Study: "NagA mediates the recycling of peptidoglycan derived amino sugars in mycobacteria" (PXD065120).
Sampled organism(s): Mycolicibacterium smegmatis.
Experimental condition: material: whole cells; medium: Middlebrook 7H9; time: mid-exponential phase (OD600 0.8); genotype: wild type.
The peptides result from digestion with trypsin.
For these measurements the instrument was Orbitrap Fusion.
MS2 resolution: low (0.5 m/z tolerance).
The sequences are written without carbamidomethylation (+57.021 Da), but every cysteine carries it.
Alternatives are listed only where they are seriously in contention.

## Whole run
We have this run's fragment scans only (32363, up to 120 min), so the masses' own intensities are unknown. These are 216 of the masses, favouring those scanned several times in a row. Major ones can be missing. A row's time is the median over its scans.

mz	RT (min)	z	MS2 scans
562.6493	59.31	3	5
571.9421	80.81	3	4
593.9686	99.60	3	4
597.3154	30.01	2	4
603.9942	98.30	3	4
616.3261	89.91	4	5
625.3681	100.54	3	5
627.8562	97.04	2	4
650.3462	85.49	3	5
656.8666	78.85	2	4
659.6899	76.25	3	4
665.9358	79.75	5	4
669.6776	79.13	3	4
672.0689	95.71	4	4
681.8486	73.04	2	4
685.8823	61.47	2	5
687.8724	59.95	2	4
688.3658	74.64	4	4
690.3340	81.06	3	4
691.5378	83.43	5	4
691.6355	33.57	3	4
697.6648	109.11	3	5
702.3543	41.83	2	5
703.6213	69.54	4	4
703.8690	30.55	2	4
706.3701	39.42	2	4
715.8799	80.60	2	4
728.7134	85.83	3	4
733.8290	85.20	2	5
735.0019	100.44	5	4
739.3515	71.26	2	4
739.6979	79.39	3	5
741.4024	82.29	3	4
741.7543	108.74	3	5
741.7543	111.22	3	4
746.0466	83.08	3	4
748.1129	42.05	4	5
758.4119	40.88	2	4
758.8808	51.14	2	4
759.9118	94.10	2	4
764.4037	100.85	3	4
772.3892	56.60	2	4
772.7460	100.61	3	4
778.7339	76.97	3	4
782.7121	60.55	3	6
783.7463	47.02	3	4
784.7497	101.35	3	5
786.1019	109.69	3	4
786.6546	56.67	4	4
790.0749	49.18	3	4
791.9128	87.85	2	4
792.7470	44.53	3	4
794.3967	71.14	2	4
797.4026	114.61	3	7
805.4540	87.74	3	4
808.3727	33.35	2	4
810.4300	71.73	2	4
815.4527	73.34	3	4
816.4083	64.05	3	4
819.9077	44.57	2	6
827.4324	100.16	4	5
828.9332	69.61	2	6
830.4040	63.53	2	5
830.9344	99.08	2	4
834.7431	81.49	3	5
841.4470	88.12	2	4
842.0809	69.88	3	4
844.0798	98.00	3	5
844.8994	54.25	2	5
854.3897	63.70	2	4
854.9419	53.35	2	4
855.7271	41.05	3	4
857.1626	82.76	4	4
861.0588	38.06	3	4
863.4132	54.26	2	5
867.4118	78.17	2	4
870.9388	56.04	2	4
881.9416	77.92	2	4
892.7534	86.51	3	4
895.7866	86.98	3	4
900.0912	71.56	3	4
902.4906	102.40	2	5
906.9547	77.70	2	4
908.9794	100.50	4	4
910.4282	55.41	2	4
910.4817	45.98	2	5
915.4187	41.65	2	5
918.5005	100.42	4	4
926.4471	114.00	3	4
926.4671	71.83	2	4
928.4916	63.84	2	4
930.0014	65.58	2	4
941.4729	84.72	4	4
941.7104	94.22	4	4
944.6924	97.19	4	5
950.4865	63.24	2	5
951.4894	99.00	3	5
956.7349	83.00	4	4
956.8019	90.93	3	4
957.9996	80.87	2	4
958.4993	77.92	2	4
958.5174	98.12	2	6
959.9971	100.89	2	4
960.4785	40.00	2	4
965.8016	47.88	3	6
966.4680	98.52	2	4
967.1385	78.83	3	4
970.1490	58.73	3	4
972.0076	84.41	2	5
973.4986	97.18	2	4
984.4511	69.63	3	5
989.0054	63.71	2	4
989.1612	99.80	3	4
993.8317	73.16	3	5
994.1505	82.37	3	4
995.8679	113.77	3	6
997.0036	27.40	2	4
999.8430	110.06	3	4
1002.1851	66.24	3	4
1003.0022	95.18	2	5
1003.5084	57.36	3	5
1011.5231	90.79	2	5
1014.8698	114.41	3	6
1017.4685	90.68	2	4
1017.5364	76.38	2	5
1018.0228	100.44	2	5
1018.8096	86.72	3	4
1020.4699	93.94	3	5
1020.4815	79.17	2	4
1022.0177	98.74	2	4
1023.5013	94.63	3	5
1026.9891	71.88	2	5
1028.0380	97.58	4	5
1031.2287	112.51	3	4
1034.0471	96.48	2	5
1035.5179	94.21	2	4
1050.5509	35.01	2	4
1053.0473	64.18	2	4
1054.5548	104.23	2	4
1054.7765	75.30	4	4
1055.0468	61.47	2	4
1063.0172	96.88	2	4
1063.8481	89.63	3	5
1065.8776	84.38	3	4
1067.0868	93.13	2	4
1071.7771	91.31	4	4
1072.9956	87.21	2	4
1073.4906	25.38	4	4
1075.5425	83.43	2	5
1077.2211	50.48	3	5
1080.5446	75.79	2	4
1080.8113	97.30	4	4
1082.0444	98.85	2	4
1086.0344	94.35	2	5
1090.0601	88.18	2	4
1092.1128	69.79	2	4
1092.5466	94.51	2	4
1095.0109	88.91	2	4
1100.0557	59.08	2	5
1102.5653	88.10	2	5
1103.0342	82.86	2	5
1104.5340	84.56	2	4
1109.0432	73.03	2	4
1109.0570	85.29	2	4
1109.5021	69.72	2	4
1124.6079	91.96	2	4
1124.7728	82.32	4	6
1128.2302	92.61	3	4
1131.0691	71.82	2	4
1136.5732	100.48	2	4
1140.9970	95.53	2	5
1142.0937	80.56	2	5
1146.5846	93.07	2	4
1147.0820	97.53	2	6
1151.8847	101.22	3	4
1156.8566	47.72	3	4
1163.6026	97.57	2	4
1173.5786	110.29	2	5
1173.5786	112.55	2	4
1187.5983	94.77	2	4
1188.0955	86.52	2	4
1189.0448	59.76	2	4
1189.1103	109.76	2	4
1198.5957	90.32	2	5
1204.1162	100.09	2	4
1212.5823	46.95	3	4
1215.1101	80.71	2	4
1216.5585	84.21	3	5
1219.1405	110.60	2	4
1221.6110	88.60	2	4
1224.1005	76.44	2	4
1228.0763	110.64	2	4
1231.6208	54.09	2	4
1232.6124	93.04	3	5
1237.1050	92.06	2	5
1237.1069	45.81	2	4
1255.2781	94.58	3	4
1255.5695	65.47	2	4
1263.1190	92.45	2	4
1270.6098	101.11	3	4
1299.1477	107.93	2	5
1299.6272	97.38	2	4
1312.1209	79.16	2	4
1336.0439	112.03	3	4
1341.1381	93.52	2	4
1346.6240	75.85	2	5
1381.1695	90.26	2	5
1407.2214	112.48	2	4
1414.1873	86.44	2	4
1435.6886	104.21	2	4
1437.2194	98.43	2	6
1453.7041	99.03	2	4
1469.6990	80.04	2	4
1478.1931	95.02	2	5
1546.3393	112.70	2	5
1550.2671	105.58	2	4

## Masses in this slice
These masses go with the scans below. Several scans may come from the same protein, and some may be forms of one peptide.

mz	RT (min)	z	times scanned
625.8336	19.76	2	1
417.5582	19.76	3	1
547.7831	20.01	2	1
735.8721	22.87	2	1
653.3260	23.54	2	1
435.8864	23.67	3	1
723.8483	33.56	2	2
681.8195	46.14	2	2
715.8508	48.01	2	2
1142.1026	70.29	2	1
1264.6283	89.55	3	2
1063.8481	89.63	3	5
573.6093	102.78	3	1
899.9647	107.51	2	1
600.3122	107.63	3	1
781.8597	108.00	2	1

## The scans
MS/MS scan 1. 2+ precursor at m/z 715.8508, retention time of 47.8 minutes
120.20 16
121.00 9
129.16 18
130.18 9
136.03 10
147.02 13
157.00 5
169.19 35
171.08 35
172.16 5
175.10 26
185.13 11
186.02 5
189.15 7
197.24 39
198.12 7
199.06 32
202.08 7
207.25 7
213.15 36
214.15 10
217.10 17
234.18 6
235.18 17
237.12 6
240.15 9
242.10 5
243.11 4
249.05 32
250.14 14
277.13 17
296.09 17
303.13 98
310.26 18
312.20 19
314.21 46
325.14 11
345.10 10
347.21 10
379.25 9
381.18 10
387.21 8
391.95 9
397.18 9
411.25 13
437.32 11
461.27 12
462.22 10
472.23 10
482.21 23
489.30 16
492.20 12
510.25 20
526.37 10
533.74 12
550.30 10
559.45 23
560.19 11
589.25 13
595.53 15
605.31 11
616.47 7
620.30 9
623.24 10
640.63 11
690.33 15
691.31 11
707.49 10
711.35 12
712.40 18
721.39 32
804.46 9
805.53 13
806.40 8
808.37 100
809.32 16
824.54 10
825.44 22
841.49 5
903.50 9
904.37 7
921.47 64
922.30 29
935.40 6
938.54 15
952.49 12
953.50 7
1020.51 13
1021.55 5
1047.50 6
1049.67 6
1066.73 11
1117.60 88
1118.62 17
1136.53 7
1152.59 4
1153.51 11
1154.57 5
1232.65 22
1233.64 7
Suggested sequence: TPDPVISTMADQR
Match probability: 99%
Ions assigned: 171.08 -> a2, 175.10 -> y1, 199.06 -> b2, 296.09 -> b3-H2O, 303.13 -> y2, 314.21 -> b3, 411.25 -> b4, 461.27 -> y8²⁺, 472.23 -> y4-NH3, 482.21 -> a5, 489.30 -> y4, 492.20 -> b5-H2O, 510.25 -> b5, 559.45 -> y10²⁺, 605.31 -> b6-H2O, 620.30 -> y5, 623.24 -> b6, 721.39 -> y6, 808.37 -> y7, 809.32 -> y7 isotope, 921.47 -> y8, 922.30 -> y8 isotope, 1020.51 -> y9, 1021.55 -> y9 isotope, 1117.60 -> y10, 1118.62 -> y10 isotope, 1232.65 -> y11, 1233.64 -> y11 isotope

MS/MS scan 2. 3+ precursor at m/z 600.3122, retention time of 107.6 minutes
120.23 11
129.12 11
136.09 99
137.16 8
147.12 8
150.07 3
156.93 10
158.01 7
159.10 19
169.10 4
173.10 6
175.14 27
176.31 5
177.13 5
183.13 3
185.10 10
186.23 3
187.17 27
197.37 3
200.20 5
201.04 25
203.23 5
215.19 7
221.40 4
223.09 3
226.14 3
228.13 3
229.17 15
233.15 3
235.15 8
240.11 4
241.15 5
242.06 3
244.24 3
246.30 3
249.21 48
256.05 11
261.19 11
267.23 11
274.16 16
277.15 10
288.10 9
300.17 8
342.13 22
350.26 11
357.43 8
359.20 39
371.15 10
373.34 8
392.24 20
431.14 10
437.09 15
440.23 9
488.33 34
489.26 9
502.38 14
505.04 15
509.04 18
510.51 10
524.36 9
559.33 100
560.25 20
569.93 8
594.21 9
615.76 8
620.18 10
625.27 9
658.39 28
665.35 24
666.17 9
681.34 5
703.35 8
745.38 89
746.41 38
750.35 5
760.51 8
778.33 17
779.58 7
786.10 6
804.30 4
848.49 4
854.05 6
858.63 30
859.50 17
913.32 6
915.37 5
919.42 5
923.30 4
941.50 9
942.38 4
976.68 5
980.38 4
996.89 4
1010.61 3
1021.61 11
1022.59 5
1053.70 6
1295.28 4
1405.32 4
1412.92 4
Suggested sequence: YIDLSDAYLSVAEALR
Match probability: 99%
Ions assigned: 136.09 -> Y immonium, 175.14 -> y1, 249.21 -> a2, 277.15 -> b2, 288.10 -> y2, 342.13 -> y3-NH3, 359.20 -> y3, 373.34 -> y7²⁺, 392.24 -> b3, 488.33 -> y4, 489.26 -> y4 isotope, 502.38 -> y9-H2O²⁺, 559.33 -> y5, 560.25 -> y5 isotope, 658.39 -> y6, 745.38 -> y7, 746.41 -> y7 isotope, 750.35 -> a7, 778.33 -> b7, 858.63 -> y8, 859.50 -> y8 isotope, 941.50 -> b8, 942.38 -> b8 isotope, 1021.61 -> y9, 1022.59 -> y9 isotope

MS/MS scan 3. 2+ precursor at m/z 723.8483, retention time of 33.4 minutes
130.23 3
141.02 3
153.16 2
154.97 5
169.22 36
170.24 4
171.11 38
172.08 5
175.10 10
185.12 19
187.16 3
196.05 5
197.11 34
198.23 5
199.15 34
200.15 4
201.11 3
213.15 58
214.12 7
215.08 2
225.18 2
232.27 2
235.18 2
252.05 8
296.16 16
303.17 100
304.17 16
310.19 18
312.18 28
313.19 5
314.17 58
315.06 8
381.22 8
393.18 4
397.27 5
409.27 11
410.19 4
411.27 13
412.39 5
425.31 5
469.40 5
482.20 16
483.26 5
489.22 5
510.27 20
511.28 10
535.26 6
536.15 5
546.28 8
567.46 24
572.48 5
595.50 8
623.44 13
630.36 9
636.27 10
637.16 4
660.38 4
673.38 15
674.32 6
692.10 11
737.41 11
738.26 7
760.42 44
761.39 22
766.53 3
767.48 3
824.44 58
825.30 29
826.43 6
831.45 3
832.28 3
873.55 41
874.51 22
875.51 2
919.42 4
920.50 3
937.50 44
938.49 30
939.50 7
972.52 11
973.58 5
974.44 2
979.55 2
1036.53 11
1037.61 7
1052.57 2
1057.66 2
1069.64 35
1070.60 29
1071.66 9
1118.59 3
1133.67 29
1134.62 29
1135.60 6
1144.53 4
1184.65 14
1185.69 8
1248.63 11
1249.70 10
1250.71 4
Relative to scan 1, this peptide measures about 15.99 Da heavier. The peaks in common include scan 1's b2, b3, b4, b5, b6, y1, y2 and y4. Shifted by that mass, divided by the ion's charge: that scan's y5 to 636.27, y6 to 737.41, y7 to 824.44, y8 to 937.50, y8²⁺ to 469.40.
Suggested sequence: TPDPVISTM(+15.99)ADQR
Match probability: 99%
Ions assigned: 171.11 -> a2, 175.10 -> y1, 199.15 -> b2, 296.16 -> b3-H2O, 303.17 -> y2, 314.17 -> b3, 393.18 -> b4-H2O, 411.27 -> b4, 469.40 -> y8²⁺, 482.20 -> a5, 489.22 -> y4, 510.27 -> b5, 567.46 -> y10²⁺, 623.44 -> b6, 636.27 -> y5, 637.16 -> y5 isotope, 673.38 -> y12²⁺, 737.41 -> y6, 824.44 -> y7, 825.30 -> y7 isotope, 919.42 -> y8-H2O, 937.50 -> y8, 938.49 -> y8 isotope, 1036.53 -> y9, 1037.61 -> y9 isotope, 1133.67 -> y10, 1144.53 -> b11, 1248.63 -> y11, 1249.70 -> y11 isotope

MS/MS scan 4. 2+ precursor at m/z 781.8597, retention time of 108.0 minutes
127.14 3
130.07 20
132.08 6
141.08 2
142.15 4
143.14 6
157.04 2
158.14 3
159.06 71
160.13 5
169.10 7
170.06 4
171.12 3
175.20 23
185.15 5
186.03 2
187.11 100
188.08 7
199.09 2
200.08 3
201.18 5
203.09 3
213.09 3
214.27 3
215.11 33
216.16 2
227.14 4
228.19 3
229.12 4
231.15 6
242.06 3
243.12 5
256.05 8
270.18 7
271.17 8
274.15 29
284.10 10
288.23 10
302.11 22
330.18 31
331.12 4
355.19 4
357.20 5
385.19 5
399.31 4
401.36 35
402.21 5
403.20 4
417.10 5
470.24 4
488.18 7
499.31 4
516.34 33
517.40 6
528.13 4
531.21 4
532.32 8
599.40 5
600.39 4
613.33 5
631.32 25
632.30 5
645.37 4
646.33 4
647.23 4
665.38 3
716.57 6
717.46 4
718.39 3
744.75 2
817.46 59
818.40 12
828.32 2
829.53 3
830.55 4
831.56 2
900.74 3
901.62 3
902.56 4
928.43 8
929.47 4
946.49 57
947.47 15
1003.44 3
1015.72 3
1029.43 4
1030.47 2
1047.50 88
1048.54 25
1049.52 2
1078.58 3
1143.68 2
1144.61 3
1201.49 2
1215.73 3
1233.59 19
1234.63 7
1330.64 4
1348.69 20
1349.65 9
Suggested sequence: DVDWTEWDDLLR
Match probability: 99%
Ions assigned: 158.14 -> y1-NH3, 159.06 -> W immonium, 175.20 -> y1, 187.11 -> a2, 215.11 -> b2, 270.18 -> y2-H2O, 271.17 -> y2-NH3, 288.23 -> y2, 302.11 -> a3, 330.18 -> b3, 401.36 -> y3, 402.21 -> y3 isotope, 488.18 -> a4, 516.34 -> y4, 517.40 -> y4 isotope, 613.33 -> y5-H2O, 631.32 -> y5, 632.30 -> y5 isotope, 817.46 -> y6, 818.40 -> y6 isotope, 928.43 -> y7-H2O, 946.49 -> y7, 947.47 -> y7 isotope, 1029.43 -> b8-H2O, 1047.50 -> y8, 1048.54 -> y8 isotope, 1233.59 -> y9, 1234.63 -> y9 isotope, 1330.64 -> y10-H2O, 1348.69 -> y10, 1349.65 -> y10 isotope

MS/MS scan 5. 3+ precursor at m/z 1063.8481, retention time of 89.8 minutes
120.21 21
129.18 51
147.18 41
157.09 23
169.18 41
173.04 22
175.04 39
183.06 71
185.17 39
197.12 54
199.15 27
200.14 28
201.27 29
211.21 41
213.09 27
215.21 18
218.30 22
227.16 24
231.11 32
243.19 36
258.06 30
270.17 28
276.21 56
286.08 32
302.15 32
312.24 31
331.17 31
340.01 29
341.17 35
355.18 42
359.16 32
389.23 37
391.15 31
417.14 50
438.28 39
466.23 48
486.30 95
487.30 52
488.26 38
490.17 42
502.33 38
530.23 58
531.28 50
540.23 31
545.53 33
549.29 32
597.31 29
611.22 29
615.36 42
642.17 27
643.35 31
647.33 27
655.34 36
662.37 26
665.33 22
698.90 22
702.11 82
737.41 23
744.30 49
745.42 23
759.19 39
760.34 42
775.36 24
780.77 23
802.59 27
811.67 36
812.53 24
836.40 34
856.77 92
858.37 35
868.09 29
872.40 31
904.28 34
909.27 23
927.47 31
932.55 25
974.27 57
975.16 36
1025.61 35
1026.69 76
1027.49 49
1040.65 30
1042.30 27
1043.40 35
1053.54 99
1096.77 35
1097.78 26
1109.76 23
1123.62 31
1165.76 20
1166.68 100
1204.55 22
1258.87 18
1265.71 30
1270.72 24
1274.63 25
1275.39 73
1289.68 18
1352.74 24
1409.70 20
Suggested sequence: LPGM(+15.99)DLPEQFVPVEHSDADAPALEEPLEK
Match probability: 99%
Ions assigned: 120.21 -> F immonium, 147.18 -> y1, 211.21 -> b2, 276.21 -> y2, 389.23 -> y3, 486.30 -> y4, 530.23 -> b5, 597.31 -> y5-H2O, 615.36 -> y5, 643.35 -> b6, 744.30 -> y6, 745.42 -> y6 isotope, 802.59 -> y15-H2O²⁺, 811.67 -> y15²⁺, 974.27 -> y18²⁺, 1025.61 -> y9, 1352.74 -> b25²⁺

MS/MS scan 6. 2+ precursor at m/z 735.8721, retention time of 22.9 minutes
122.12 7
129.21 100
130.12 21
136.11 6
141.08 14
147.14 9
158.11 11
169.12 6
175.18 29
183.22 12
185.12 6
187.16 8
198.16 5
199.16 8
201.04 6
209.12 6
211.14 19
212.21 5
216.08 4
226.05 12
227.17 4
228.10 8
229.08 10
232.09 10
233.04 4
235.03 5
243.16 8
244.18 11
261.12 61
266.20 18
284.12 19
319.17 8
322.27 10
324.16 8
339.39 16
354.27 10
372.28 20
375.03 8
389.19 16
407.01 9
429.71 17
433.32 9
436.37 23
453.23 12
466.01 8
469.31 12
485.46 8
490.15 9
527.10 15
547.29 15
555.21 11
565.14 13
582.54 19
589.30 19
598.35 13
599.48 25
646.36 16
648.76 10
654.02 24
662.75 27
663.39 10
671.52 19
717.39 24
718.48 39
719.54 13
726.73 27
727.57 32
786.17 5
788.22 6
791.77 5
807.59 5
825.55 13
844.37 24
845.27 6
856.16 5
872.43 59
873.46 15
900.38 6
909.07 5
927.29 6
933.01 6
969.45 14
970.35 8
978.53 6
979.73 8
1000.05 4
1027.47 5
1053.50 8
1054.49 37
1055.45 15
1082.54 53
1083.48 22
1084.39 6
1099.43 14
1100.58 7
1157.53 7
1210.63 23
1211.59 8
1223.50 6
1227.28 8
Suggested sequence: CDRDVPEPLKNK
Match probability: 99%
Ions assigned: 129.21 -> y1-H2O, 147.14 -> y1, 243.16 -> y2-H2O, 244.18 -> y2-NH3, 261.12 -> y2, 372.28 -> y3-NH3 or b6²⁺, 389.19 -> y3, 547.29 -> b4, 598.35 -> y10²⁺, 599.48 -> y5, 646.36 -> b5, 807.59 -> y7-H2O, 825.55 -> y7, 844.37 -> a7, 872.43 -> b7, 873.46 -> b7 isotope, 969.45 -> b8, 970.35 -> b8 isotope, 1054.49 -> a9, 1082.54 -> b9, 1083.48 -> b9 isotope, 1210.63 -> b10, 1211.59 -> b10 isotope

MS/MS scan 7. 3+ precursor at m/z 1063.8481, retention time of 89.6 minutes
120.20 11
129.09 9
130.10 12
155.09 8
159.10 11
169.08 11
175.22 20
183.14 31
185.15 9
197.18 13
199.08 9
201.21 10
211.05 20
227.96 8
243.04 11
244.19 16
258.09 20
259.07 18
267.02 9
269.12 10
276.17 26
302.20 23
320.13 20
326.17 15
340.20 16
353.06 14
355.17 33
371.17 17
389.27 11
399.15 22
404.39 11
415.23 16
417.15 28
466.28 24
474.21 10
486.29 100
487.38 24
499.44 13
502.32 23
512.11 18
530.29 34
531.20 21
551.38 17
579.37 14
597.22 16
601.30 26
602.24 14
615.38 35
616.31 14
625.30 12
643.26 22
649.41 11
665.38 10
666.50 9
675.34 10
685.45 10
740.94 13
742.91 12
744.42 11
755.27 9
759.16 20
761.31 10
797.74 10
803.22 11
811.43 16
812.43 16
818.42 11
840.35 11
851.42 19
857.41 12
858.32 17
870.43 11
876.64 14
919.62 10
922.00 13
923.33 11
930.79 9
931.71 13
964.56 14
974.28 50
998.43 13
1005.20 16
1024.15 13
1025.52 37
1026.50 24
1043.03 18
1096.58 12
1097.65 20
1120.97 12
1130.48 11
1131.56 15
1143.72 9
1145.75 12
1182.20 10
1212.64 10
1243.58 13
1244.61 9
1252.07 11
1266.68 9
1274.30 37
Same precursor as scan 5 and at about the same time. Shared peaks include that scan's y2, y3, y4, y5, y6, y9, y15²⁺ and y18²⁺.
Suggested sequence: LPGM(+15.99)DLPEQFVPVEHSDADAPALEEPLEK
Match probability: 99%
Ions assigned: 120.20 -> F immonium, 129.09 -> y1-H2O, 130.10 -> y1-NH3, 183.14 -> a2, 211.05 -> b2, 258.09 -> y2-H2O, 276.17 -> y2, 389.27 -> y3, 415.23 -> b4, 486.29 -> y4, 487.38 -> y4 isotope, 530.29 -> b5, 615.38 -> y5, 616.31 -> y5 isotope, 625.30 -> b6-H2O, 643.26 -> b6, 742.91 -> y14²⁺, 744.42 -> y6, 811.43 -> y15²⁺, 851.42 -> b8-H2O, 857.41 -> y7, 974.28 -> y18²⁺, 1025.52 -> y9, 1026.50 -> y9 isotope, 1096.58 -> y10, 1131.56 -> b21²⁺, 1243.58 -> b11, 1244.61 -> b11 isotope, 1274.30 -> y23²⁺

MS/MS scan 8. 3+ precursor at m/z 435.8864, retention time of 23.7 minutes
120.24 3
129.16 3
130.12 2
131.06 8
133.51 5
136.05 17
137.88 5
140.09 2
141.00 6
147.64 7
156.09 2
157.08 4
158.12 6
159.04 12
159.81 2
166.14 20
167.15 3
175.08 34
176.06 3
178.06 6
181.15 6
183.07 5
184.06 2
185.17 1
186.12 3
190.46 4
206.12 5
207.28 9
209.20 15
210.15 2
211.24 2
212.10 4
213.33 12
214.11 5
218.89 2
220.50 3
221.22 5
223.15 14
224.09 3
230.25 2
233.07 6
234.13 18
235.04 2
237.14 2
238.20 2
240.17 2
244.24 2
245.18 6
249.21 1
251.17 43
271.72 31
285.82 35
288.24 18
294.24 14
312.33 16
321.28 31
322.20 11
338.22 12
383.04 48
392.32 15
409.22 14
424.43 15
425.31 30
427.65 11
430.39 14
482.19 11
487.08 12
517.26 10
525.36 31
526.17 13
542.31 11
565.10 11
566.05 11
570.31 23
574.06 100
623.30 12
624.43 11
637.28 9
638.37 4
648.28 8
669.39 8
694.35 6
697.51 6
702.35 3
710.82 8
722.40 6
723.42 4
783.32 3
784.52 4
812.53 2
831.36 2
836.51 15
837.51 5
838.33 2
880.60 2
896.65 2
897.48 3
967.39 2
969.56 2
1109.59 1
Suggested sequence: HRFEVNNAYR
Match probability: 99%
Ions assigned: 120.24 -> F immonium, 136.05 -> Y immonium, 157.08 -> y1-H2O, 158.12 -> y1-NH3, 175.08 -> y1, 285.82 -> b4²⁺, 294.24 -> b2, 338.22 -> y2, 392.32 -> b6²⁺, 409.22 -> y3, 542.31 -> a4, 570.31 -> b4, 637.28 -> y5, 638.37 -> y5 isotope, 669.39 -> b5, 783.32 -> b6, 897.48 -> b7

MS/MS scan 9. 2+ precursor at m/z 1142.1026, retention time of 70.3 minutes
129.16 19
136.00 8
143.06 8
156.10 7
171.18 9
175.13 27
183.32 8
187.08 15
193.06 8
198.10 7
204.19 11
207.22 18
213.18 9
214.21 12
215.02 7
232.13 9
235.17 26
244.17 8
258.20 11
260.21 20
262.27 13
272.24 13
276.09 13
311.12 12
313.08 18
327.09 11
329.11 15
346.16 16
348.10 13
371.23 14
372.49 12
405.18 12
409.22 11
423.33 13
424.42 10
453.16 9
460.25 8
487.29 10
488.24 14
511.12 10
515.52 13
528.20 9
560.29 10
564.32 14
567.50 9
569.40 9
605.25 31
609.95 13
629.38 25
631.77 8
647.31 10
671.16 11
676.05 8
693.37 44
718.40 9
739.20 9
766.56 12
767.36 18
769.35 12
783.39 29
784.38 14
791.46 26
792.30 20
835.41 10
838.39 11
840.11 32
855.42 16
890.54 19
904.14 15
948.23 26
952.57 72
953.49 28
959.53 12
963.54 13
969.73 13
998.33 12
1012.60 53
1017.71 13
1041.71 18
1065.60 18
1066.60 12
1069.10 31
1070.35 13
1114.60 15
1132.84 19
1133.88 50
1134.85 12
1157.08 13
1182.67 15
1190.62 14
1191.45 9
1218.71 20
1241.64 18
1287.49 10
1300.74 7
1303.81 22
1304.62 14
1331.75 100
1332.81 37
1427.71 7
Suggested sequence: RGEYLGDTVQVIPHITDEIK
Match probability: 99%
Ions assigned: 129.16 -> a1 or y1-H2O, 136.00 -> Y immonium, 214.21 -> b2, 260.21 -> y2, 371.23 -> y3-H2O, 487.29 -> y4-NH3, 488.24 -> b4-H2O, 605.25 -> y5, 718.40 -> y6, 791.46 -> b7, 840.11 -> b15²⁺, 855.42 -> y7, 952.57 -> y8, 953.49 -> y8 isotope, 963.54 -> a9, 1012.60 -> b18²⁺, 1065.60 -> y9, 1066.60 -> y9 isotope, 1069.10 -> b19²⁺, 1218.71 -> b11, 1331.75 -> b12, 1332.81 -> b12 isotope

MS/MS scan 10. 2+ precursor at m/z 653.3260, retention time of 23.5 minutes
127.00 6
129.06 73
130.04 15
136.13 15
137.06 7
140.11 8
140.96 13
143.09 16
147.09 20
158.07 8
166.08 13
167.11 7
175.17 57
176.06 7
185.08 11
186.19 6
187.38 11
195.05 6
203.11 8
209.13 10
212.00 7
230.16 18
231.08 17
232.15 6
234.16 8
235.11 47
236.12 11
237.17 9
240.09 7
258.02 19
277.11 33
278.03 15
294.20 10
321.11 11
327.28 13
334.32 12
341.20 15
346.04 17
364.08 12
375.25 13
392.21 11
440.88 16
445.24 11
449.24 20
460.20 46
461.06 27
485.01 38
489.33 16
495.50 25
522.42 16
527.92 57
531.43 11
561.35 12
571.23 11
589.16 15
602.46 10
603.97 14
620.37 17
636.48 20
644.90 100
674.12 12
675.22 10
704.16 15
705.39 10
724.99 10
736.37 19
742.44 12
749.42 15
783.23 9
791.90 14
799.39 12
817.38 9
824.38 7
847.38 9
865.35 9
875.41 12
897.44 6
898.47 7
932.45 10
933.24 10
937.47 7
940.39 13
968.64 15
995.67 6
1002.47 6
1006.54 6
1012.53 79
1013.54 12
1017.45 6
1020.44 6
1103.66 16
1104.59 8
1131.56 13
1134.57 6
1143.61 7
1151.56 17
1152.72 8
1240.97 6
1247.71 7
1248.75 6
The same neutral mass as scan 8, at another charge and at about the same time. The peaks in common include scan 8's b2, b6, b7 and y1.
Suggested sequence: HRFEVNNAYR
Match probability: 99%
Ions assigned: 136.13 -> Y immonium, 158.07 -> y1-NH3, 175.17 -> y1, 277.11 -> b2-NH3, 294.20 -> b2, 321.11 -> y2-NH3, 392.21 -> y3-NH3 or b6²⁺, 485.01 -> b8²⁺, 736.37 -> y6, 783.23 -> b6, 847.38 -> y7-H2O, 865.35 -> y7, 897.44 -> b7, 968.64 -> b8, 1012.53 -> y8, 1013.54 -> y8 isotope, 1131.56 -> b9, 1151.56 -> y9-NH3, 1152.72 -> y9-NH3 isotope

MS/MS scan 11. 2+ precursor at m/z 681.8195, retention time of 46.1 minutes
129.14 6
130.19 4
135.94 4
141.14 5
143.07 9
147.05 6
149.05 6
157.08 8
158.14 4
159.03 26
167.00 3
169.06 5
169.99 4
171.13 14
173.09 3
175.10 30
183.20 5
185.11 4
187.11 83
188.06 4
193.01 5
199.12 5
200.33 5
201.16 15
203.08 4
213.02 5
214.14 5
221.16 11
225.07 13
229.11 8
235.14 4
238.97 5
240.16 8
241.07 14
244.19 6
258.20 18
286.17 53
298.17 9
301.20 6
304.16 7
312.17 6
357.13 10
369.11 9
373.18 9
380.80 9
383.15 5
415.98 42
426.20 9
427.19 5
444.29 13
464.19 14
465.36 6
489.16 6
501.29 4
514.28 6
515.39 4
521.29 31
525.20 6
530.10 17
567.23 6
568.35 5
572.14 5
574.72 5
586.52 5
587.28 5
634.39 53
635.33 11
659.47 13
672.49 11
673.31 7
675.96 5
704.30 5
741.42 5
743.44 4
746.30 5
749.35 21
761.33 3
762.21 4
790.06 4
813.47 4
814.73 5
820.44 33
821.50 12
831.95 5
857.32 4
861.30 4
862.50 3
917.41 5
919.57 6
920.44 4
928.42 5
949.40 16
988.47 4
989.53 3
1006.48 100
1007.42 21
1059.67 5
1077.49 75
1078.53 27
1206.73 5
Suggested sequence: DAVAGEADLGGTMR
Match probability: 99%
Ions assigned: 157.08 -> y1-H2O, 159.03 -> a2, 169.06 -> b2-H2O, 175.10 -> y1, 187.11 -> b2, 258.20 -> a3, 286.17 -> b3, 357.13 -> b4, 464.19 -> y4, 465.36 -> y4 isotope, 521.29 -> y5, 525.20 -> b6-H2O, 634.39 -> y6, 635.33 -> y6 isotope, 749.35 -> y7, 820.44 -> y8, 821.50 -> y8 isotope, 928.42 -> a11, 949.40 -> y9, 988.47 -> y10-H2O, 1006.48 -> y10, 1007.42 -> y10 isotope, 1077.49 -> y11, 1078.53 -> y11 isotope

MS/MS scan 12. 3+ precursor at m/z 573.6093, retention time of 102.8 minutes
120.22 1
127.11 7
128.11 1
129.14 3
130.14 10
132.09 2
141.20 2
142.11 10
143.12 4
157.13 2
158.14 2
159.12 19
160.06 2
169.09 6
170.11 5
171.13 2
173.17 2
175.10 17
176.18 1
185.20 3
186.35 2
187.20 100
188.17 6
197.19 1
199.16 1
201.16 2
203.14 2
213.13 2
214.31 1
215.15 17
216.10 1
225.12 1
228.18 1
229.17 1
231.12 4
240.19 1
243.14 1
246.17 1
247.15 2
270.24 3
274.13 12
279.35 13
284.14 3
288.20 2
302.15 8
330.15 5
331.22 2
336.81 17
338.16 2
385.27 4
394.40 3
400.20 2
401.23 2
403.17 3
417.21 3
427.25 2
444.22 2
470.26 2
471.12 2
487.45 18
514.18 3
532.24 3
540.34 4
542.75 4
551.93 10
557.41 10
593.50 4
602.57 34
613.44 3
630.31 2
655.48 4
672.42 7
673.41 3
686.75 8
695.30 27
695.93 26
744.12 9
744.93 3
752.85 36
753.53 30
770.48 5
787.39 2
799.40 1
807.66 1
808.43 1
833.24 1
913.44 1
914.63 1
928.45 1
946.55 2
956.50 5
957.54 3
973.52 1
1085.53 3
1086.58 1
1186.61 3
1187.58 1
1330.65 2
Against scan 4, this peptide measures about 156.10 Da heavier. The peaks in common include scan 4's b2, b3 and y1. Shifted by that mass: that scan's y2 to 444.22 (y3 here), y3 to 557.41 (y4 here), y4 to 672.42 (y5 here).
Suggested sequence: DVDWTEWDDLLRR
Match probability: 99%
Ions assigned: 159.12 -> W immonium, 175.10 -> y1, 187.20 -> a2, 215.15 -> b2, 279.35 -> y4²⁺, 302.15 -> a3, 330.15 -> b3, 336.81 -> y5²⁺, 394.40 -> y6²⁺, 427.25 -> y3-NH3, 444.22 -> y3, 487.45 -> y7²⁺, 540.34 -> y4-NH3, 551.93 -> y8²⁺, 557.41 -> y4, 602.57 -> y9²⁺, 655.48 -> y5-NH3, 672.42 -> y5, 673.41 -> y5 isotope, 744.12 -> y11-H2O²⁺, 752.85 -> y11²⁺, 956.50 -> y7-NH3, 957.54 -> y7-NH3 isotope, 1085.53 -> y8-NH3, 1086.58 -> y8-NH3 isotope, 1186.61 -> y9-NH3, 1187.58 -> y9-NH3 isotope

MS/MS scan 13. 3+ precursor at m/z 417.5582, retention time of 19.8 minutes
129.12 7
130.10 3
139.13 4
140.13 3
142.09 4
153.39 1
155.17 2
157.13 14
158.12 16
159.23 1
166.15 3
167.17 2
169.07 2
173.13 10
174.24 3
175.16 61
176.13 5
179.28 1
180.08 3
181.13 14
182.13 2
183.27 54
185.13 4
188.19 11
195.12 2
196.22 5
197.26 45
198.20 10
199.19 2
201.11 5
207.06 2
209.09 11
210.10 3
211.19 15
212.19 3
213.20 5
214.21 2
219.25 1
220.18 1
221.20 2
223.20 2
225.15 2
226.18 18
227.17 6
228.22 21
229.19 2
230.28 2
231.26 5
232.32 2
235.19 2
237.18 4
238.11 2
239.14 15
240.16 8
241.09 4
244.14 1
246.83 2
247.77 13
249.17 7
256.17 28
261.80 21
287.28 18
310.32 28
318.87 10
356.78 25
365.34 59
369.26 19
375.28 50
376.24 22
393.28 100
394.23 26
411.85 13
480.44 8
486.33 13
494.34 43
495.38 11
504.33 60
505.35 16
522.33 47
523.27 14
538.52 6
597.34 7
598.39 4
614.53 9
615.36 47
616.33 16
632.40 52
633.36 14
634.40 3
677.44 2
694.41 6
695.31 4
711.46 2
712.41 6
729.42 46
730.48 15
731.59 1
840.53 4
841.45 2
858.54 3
Suggested sequence: RVHEPQETVR
Match probability: 99%
Ions assigned: 157.13 -> y1-H2O, 158.12 -> y1-NH3, 175.16 -> y1, 188.19 -> y3²⁺ or b3-H2O²⁺, 197.26 -> b3²⁺, 228.22 -> a2, 256.17 -> b2, 261.80 -> b4²⁺, 310.32 -> b5²⁺, 365.34 -> y6²⁺ or a3, 375.28 -> y3, 393.28 -> b3, 394.23 -> b3 isotope, 411.85 -> prec-H2O³⁺, 480.44 -> b8-H2O²⁺, 486.33 -> y4-H2O, 494.34 -> a4, 504.33 -> y4, 505.35 -> y4 isotope, 522.33 -> b4, 523.27 -> b4 isotope, 632.40 -> y5, 633.36 -> y5 isotope, 711.46 -> y6-H2O, 729.42 -> y6, 730.48 -> y6 isotope

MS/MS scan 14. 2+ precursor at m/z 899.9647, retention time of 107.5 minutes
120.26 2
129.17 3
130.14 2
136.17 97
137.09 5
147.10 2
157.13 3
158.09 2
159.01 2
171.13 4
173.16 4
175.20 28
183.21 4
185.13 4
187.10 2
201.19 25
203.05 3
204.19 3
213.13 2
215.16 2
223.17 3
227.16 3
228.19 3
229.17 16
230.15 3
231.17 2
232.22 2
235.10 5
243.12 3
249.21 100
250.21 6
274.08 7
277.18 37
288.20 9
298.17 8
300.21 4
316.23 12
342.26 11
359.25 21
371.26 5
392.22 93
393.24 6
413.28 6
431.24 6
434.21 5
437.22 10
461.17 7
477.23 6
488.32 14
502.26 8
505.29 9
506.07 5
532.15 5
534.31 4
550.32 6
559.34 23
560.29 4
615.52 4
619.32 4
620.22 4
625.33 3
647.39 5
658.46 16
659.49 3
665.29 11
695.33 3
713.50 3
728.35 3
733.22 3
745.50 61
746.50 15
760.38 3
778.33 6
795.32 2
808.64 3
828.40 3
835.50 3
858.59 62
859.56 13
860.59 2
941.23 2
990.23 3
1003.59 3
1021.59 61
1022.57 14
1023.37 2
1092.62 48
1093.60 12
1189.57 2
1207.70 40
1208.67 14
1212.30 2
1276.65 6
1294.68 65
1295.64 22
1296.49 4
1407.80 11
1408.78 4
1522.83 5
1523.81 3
The same neutral mass as scan 2, at another charge and at about the same time. Recurring here: that scan's y2, y3, y4, y5, y6, y7, y8 and y9.
Suggested sequence: YIDLSDAYLSVAEALR
Match probability: 99%
Ions assigned: 157.13 -> y1-H2O, 175.20 -> y1, 249.21 -> a2, 277.18 -> b2, 288.20 -> y2, 342.26 -> y3-NH3, 359.25 -> y3, 392.22 -> b3, 393.24 -> b3 isotope, 477.23 -> a4, 488.32 -> y4, 505.29 -> b4, 559.34 -> y5, 560.29 -> y5 isotope, 658.46 -> y6, 659.49 -> y6 isotope, 728.35 -> y7-NH3, 745.50 -> y7, 746.50 -> y7 isotope, 760.38 -> b7-H2O, 778.33 -> b7, 858.59 -> y8, 859.56 -> y8 isotope, 1003.59 -> y9-H2O, 1021.59 -> y9, 1022.57 -> y9 isotope, 1092.62 -> y10, 1093.60 -> y10 isotope, 1189.57 -> y11-H2O, 1207.70 -> y11, 1208.67 -> y11 isotope, 1276.65 -> y12-H2O, 1294.68 -> y12, 1295.64 -> y12 isotope, 1407.80 -> y13, 1408.78 -> y13 isotope, 1522.83 -> y14, 1523.81 -> y14 isotope

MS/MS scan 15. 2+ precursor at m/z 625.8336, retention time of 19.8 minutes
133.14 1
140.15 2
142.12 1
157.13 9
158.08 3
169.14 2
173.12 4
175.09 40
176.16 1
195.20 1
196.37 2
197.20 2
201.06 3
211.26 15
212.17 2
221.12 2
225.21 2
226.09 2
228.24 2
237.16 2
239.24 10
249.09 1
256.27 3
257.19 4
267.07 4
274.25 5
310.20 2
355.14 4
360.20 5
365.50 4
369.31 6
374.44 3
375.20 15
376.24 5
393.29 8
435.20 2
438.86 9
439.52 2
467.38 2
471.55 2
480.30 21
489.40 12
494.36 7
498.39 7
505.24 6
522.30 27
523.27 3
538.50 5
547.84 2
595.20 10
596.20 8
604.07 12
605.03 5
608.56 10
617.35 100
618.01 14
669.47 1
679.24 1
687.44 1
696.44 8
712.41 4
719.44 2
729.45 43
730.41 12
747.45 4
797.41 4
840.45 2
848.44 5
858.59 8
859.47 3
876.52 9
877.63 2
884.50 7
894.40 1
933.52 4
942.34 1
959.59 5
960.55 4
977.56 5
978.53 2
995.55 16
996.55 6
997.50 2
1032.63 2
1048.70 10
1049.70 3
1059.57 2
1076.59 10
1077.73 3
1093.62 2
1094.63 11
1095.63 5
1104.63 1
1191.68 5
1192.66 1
Same neutral mass as scan 13, in a different charge state and at about the same time. The peaks in common include scan 13's b3, b4, y1 and y6.
Suggested sequence: RVHEPQETVR
Match probability: 99%
Ions assigned: 157.13 -> y1-H2O, 175.09 -> y1, 228.24 -> a2, 239.24 -> b2-NH3, 257.19 -> y2-NH3, 274.25 -> y2, 375.20 -> y3 or b3-H2O, 393.29 -> b3, 438.86 -> b7²⁺, 489.40 -> b8²⁺ or y8-H2O²⁺, 494.36 -> a4, 498.39 -> y8²⁺, 505.24 -> b4-NH3, 522.30 -> b4, 523.27 -> b4 isotope, 547.84 -> y9²⁺, 712.41 -> y6-NH3, 719.44 -> a6, 729.45 -> y6, 747.45 -> b6, 840.45 -> y7-H2O, 876.52 -> b7, 877.63 -> b7 isotope, 959.59 -> b8-H2O, 995.55 -> y8, 996.55 -> y8 isotope, 1059.57 -> b9-NH3, 1076.59 -> b9, 1077.73 -> b9 isotope, 1094.63 -> y9, 1095.63 -> y9 isotope

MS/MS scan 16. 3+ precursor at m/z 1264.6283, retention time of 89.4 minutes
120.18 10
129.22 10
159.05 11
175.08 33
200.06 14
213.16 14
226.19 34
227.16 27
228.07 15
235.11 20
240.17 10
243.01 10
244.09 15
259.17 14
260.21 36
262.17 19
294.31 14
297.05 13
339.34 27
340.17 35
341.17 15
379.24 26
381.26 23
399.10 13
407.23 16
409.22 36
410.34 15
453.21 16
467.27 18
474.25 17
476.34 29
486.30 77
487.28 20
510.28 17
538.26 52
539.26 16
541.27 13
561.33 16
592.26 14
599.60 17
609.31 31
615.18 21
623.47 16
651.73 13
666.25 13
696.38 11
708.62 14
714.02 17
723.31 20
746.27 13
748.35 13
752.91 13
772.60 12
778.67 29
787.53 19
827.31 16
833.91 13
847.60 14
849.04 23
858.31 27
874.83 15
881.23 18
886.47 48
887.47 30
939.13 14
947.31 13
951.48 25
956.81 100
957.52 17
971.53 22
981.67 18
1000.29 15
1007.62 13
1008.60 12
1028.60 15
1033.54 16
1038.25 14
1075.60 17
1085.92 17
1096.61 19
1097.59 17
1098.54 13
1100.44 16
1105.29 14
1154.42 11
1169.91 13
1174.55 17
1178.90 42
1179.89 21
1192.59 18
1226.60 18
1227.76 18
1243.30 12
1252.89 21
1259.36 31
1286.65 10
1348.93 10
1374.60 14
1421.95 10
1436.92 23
Suggested sequence: FSGTSPDGHLVEFVEYDPQIHPFLVGTQAHPELK
Match probability: 90%
Ions assigned: 120.18 -> F immonium, 235.11 -> b2, 260.21 -> y2, 486.30 -> y4, 487.28 -> y4 isotope, 623.47 -> y5, 886.47 -> b9, 887.47 -> b9 isotope, 956.81 -> y17²⁺, 1178.90 -> b21²⁺, 1192.59 -> y11, 1374.60 -> b13, 1436.92 -> y13

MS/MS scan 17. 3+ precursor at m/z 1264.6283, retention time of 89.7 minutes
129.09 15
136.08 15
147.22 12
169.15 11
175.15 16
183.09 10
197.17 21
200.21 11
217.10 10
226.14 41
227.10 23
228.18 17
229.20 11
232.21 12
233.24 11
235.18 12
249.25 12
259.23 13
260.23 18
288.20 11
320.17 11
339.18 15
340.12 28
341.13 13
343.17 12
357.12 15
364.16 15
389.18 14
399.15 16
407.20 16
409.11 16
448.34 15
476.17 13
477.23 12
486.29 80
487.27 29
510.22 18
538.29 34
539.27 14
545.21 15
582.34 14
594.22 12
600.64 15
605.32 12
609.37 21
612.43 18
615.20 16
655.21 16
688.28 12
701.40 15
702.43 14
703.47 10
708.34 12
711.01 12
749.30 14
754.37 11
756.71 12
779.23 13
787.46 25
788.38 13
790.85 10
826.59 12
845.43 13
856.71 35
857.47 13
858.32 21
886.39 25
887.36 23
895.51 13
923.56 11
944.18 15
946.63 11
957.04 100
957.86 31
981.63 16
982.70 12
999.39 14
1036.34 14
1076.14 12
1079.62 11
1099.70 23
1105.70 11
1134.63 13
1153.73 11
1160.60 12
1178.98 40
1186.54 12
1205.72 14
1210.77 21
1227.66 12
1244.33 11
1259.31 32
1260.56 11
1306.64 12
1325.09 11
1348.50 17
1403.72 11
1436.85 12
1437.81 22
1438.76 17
The same precursor as scan 16 and at about the same time. Shared peaks include scan 16's b2, b9, b21²⁺, y2, y4 and y13.
Suggested sequence: FSGTSPDGHLVEFVEYDPQIHPFLVGTQAHPELK
Match probability: 90%
Ions assigned: 129.09 -> y1-H2O, 136.08 -> Y immonium, 147.22 -> y1, 217.10 -> b2-H2O, 235.18 -> b2, 260.23 -> y2, 389.18 -> y3, 486.29 -> y4, 487.27 -> y4 isotope, 749.30 -> b8, 886.39 -> b9, 923.56 -> y8, 999.39 -> b10, 1079.62 -> y10, 1178.98 -> b21²⁺, 1227.66 -> b12, 1436.85 -> y13

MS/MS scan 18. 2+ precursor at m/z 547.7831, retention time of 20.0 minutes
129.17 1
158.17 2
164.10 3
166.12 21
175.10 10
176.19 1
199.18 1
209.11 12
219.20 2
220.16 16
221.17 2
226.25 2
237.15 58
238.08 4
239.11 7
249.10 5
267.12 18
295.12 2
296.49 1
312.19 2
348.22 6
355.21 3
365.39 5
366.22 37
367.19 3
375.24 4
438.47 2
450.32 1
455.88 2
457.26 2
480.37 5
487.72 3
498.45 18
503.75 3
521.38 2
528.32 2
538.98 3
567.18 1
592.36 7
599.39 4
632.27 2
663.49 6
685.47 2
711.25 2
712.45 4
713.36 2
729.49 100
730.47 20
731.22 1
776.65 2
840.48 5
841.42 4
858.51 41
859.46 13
Against scan 15, this peptide measures about 156.10 Da lighter. Shared peaks include scan 15's y1, y6 and y8²⁺. Moved by the same mass: scan 15's b3 to 237.15 (b2 here), b4 to 366.22 (b3 here).
Suggested sequence: VHEPQETVR
Match probability: 99%
Ions assigned: 175.10 -> y1, 209.11 -> a2, 219.20 -> b2-H2O, 220.16 -> b2-NH3, 237.15 -> b2, 348.22 -> b3-H2O, 365.39 -> y6²⁺, 366.22 -> b3, 367.19 -> b3 isotope, 375.24 -> y3, 498.45 -> y8²⁺, 538.98 -> prec-H2O²⁺, 632.27 -> y5, 712.45 -> y6-NH3, 713.36 -> y6-NH3 isotope, 729.49 -> y6, 730.47 -> y6 isotope, 840.48 -> y7-H2O, 858.51 -> y7, 859.46 -> y7 isotope

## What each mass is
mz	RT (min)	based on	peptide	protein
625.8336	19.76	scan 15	RVHEPQETVR	pyrG
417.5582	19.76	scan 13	RVHEPQETVR	pyrG
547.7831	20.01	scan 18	VHEPQETVR	pyrG
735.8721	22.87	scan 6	CDRDVPEPLKNK	pyrG
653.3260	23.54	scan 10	HRFEVNNAYR	pyrG
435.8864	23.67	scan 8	HRFEVNNAYR	pyrG
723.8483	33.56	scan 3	TPDPVISTM(+15.99)ADQR	pyrG
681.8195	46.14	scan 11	DAVAGEADLGGTMR	pyrG
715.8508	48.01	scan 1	TPDPVISTMADQR	pyrG
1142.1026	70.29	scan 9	RGEYLGDTVQVIPHITDEIK	pyrG
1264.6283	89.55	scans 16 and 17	FSGTSPDGHLVEFVEYDPQIHPFLVGTQAHPELK	pyrG
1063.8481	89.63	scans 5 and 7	LPGM(+15.99)DLPEQFVPVEHSDADAPALEEPLEK	pyrG
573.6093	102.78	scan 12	DVDWTEWDDLLRR	pyrG
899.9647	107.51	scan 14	YIDLSDAYLSVAEALR	pyrG
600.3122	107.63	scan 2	YIDLSDAYLSVAEALR	pyrG
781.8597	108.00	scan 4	DVDWTEWDDLLR	pyrG

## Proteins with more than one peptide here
- Scans 1, 2, 3, 4, 5, 6, 7, 8, 9, 10, 11, 12, 13, 14, 15, 16, 17 and 18: 12 peptides of CTP synthase (pyrG, A0QYQ7). These scans cover residues 114-133, 227-238, 285-306, 313-328, 424-450, 479-488, 498-531 and 557-585 of its 590 residues.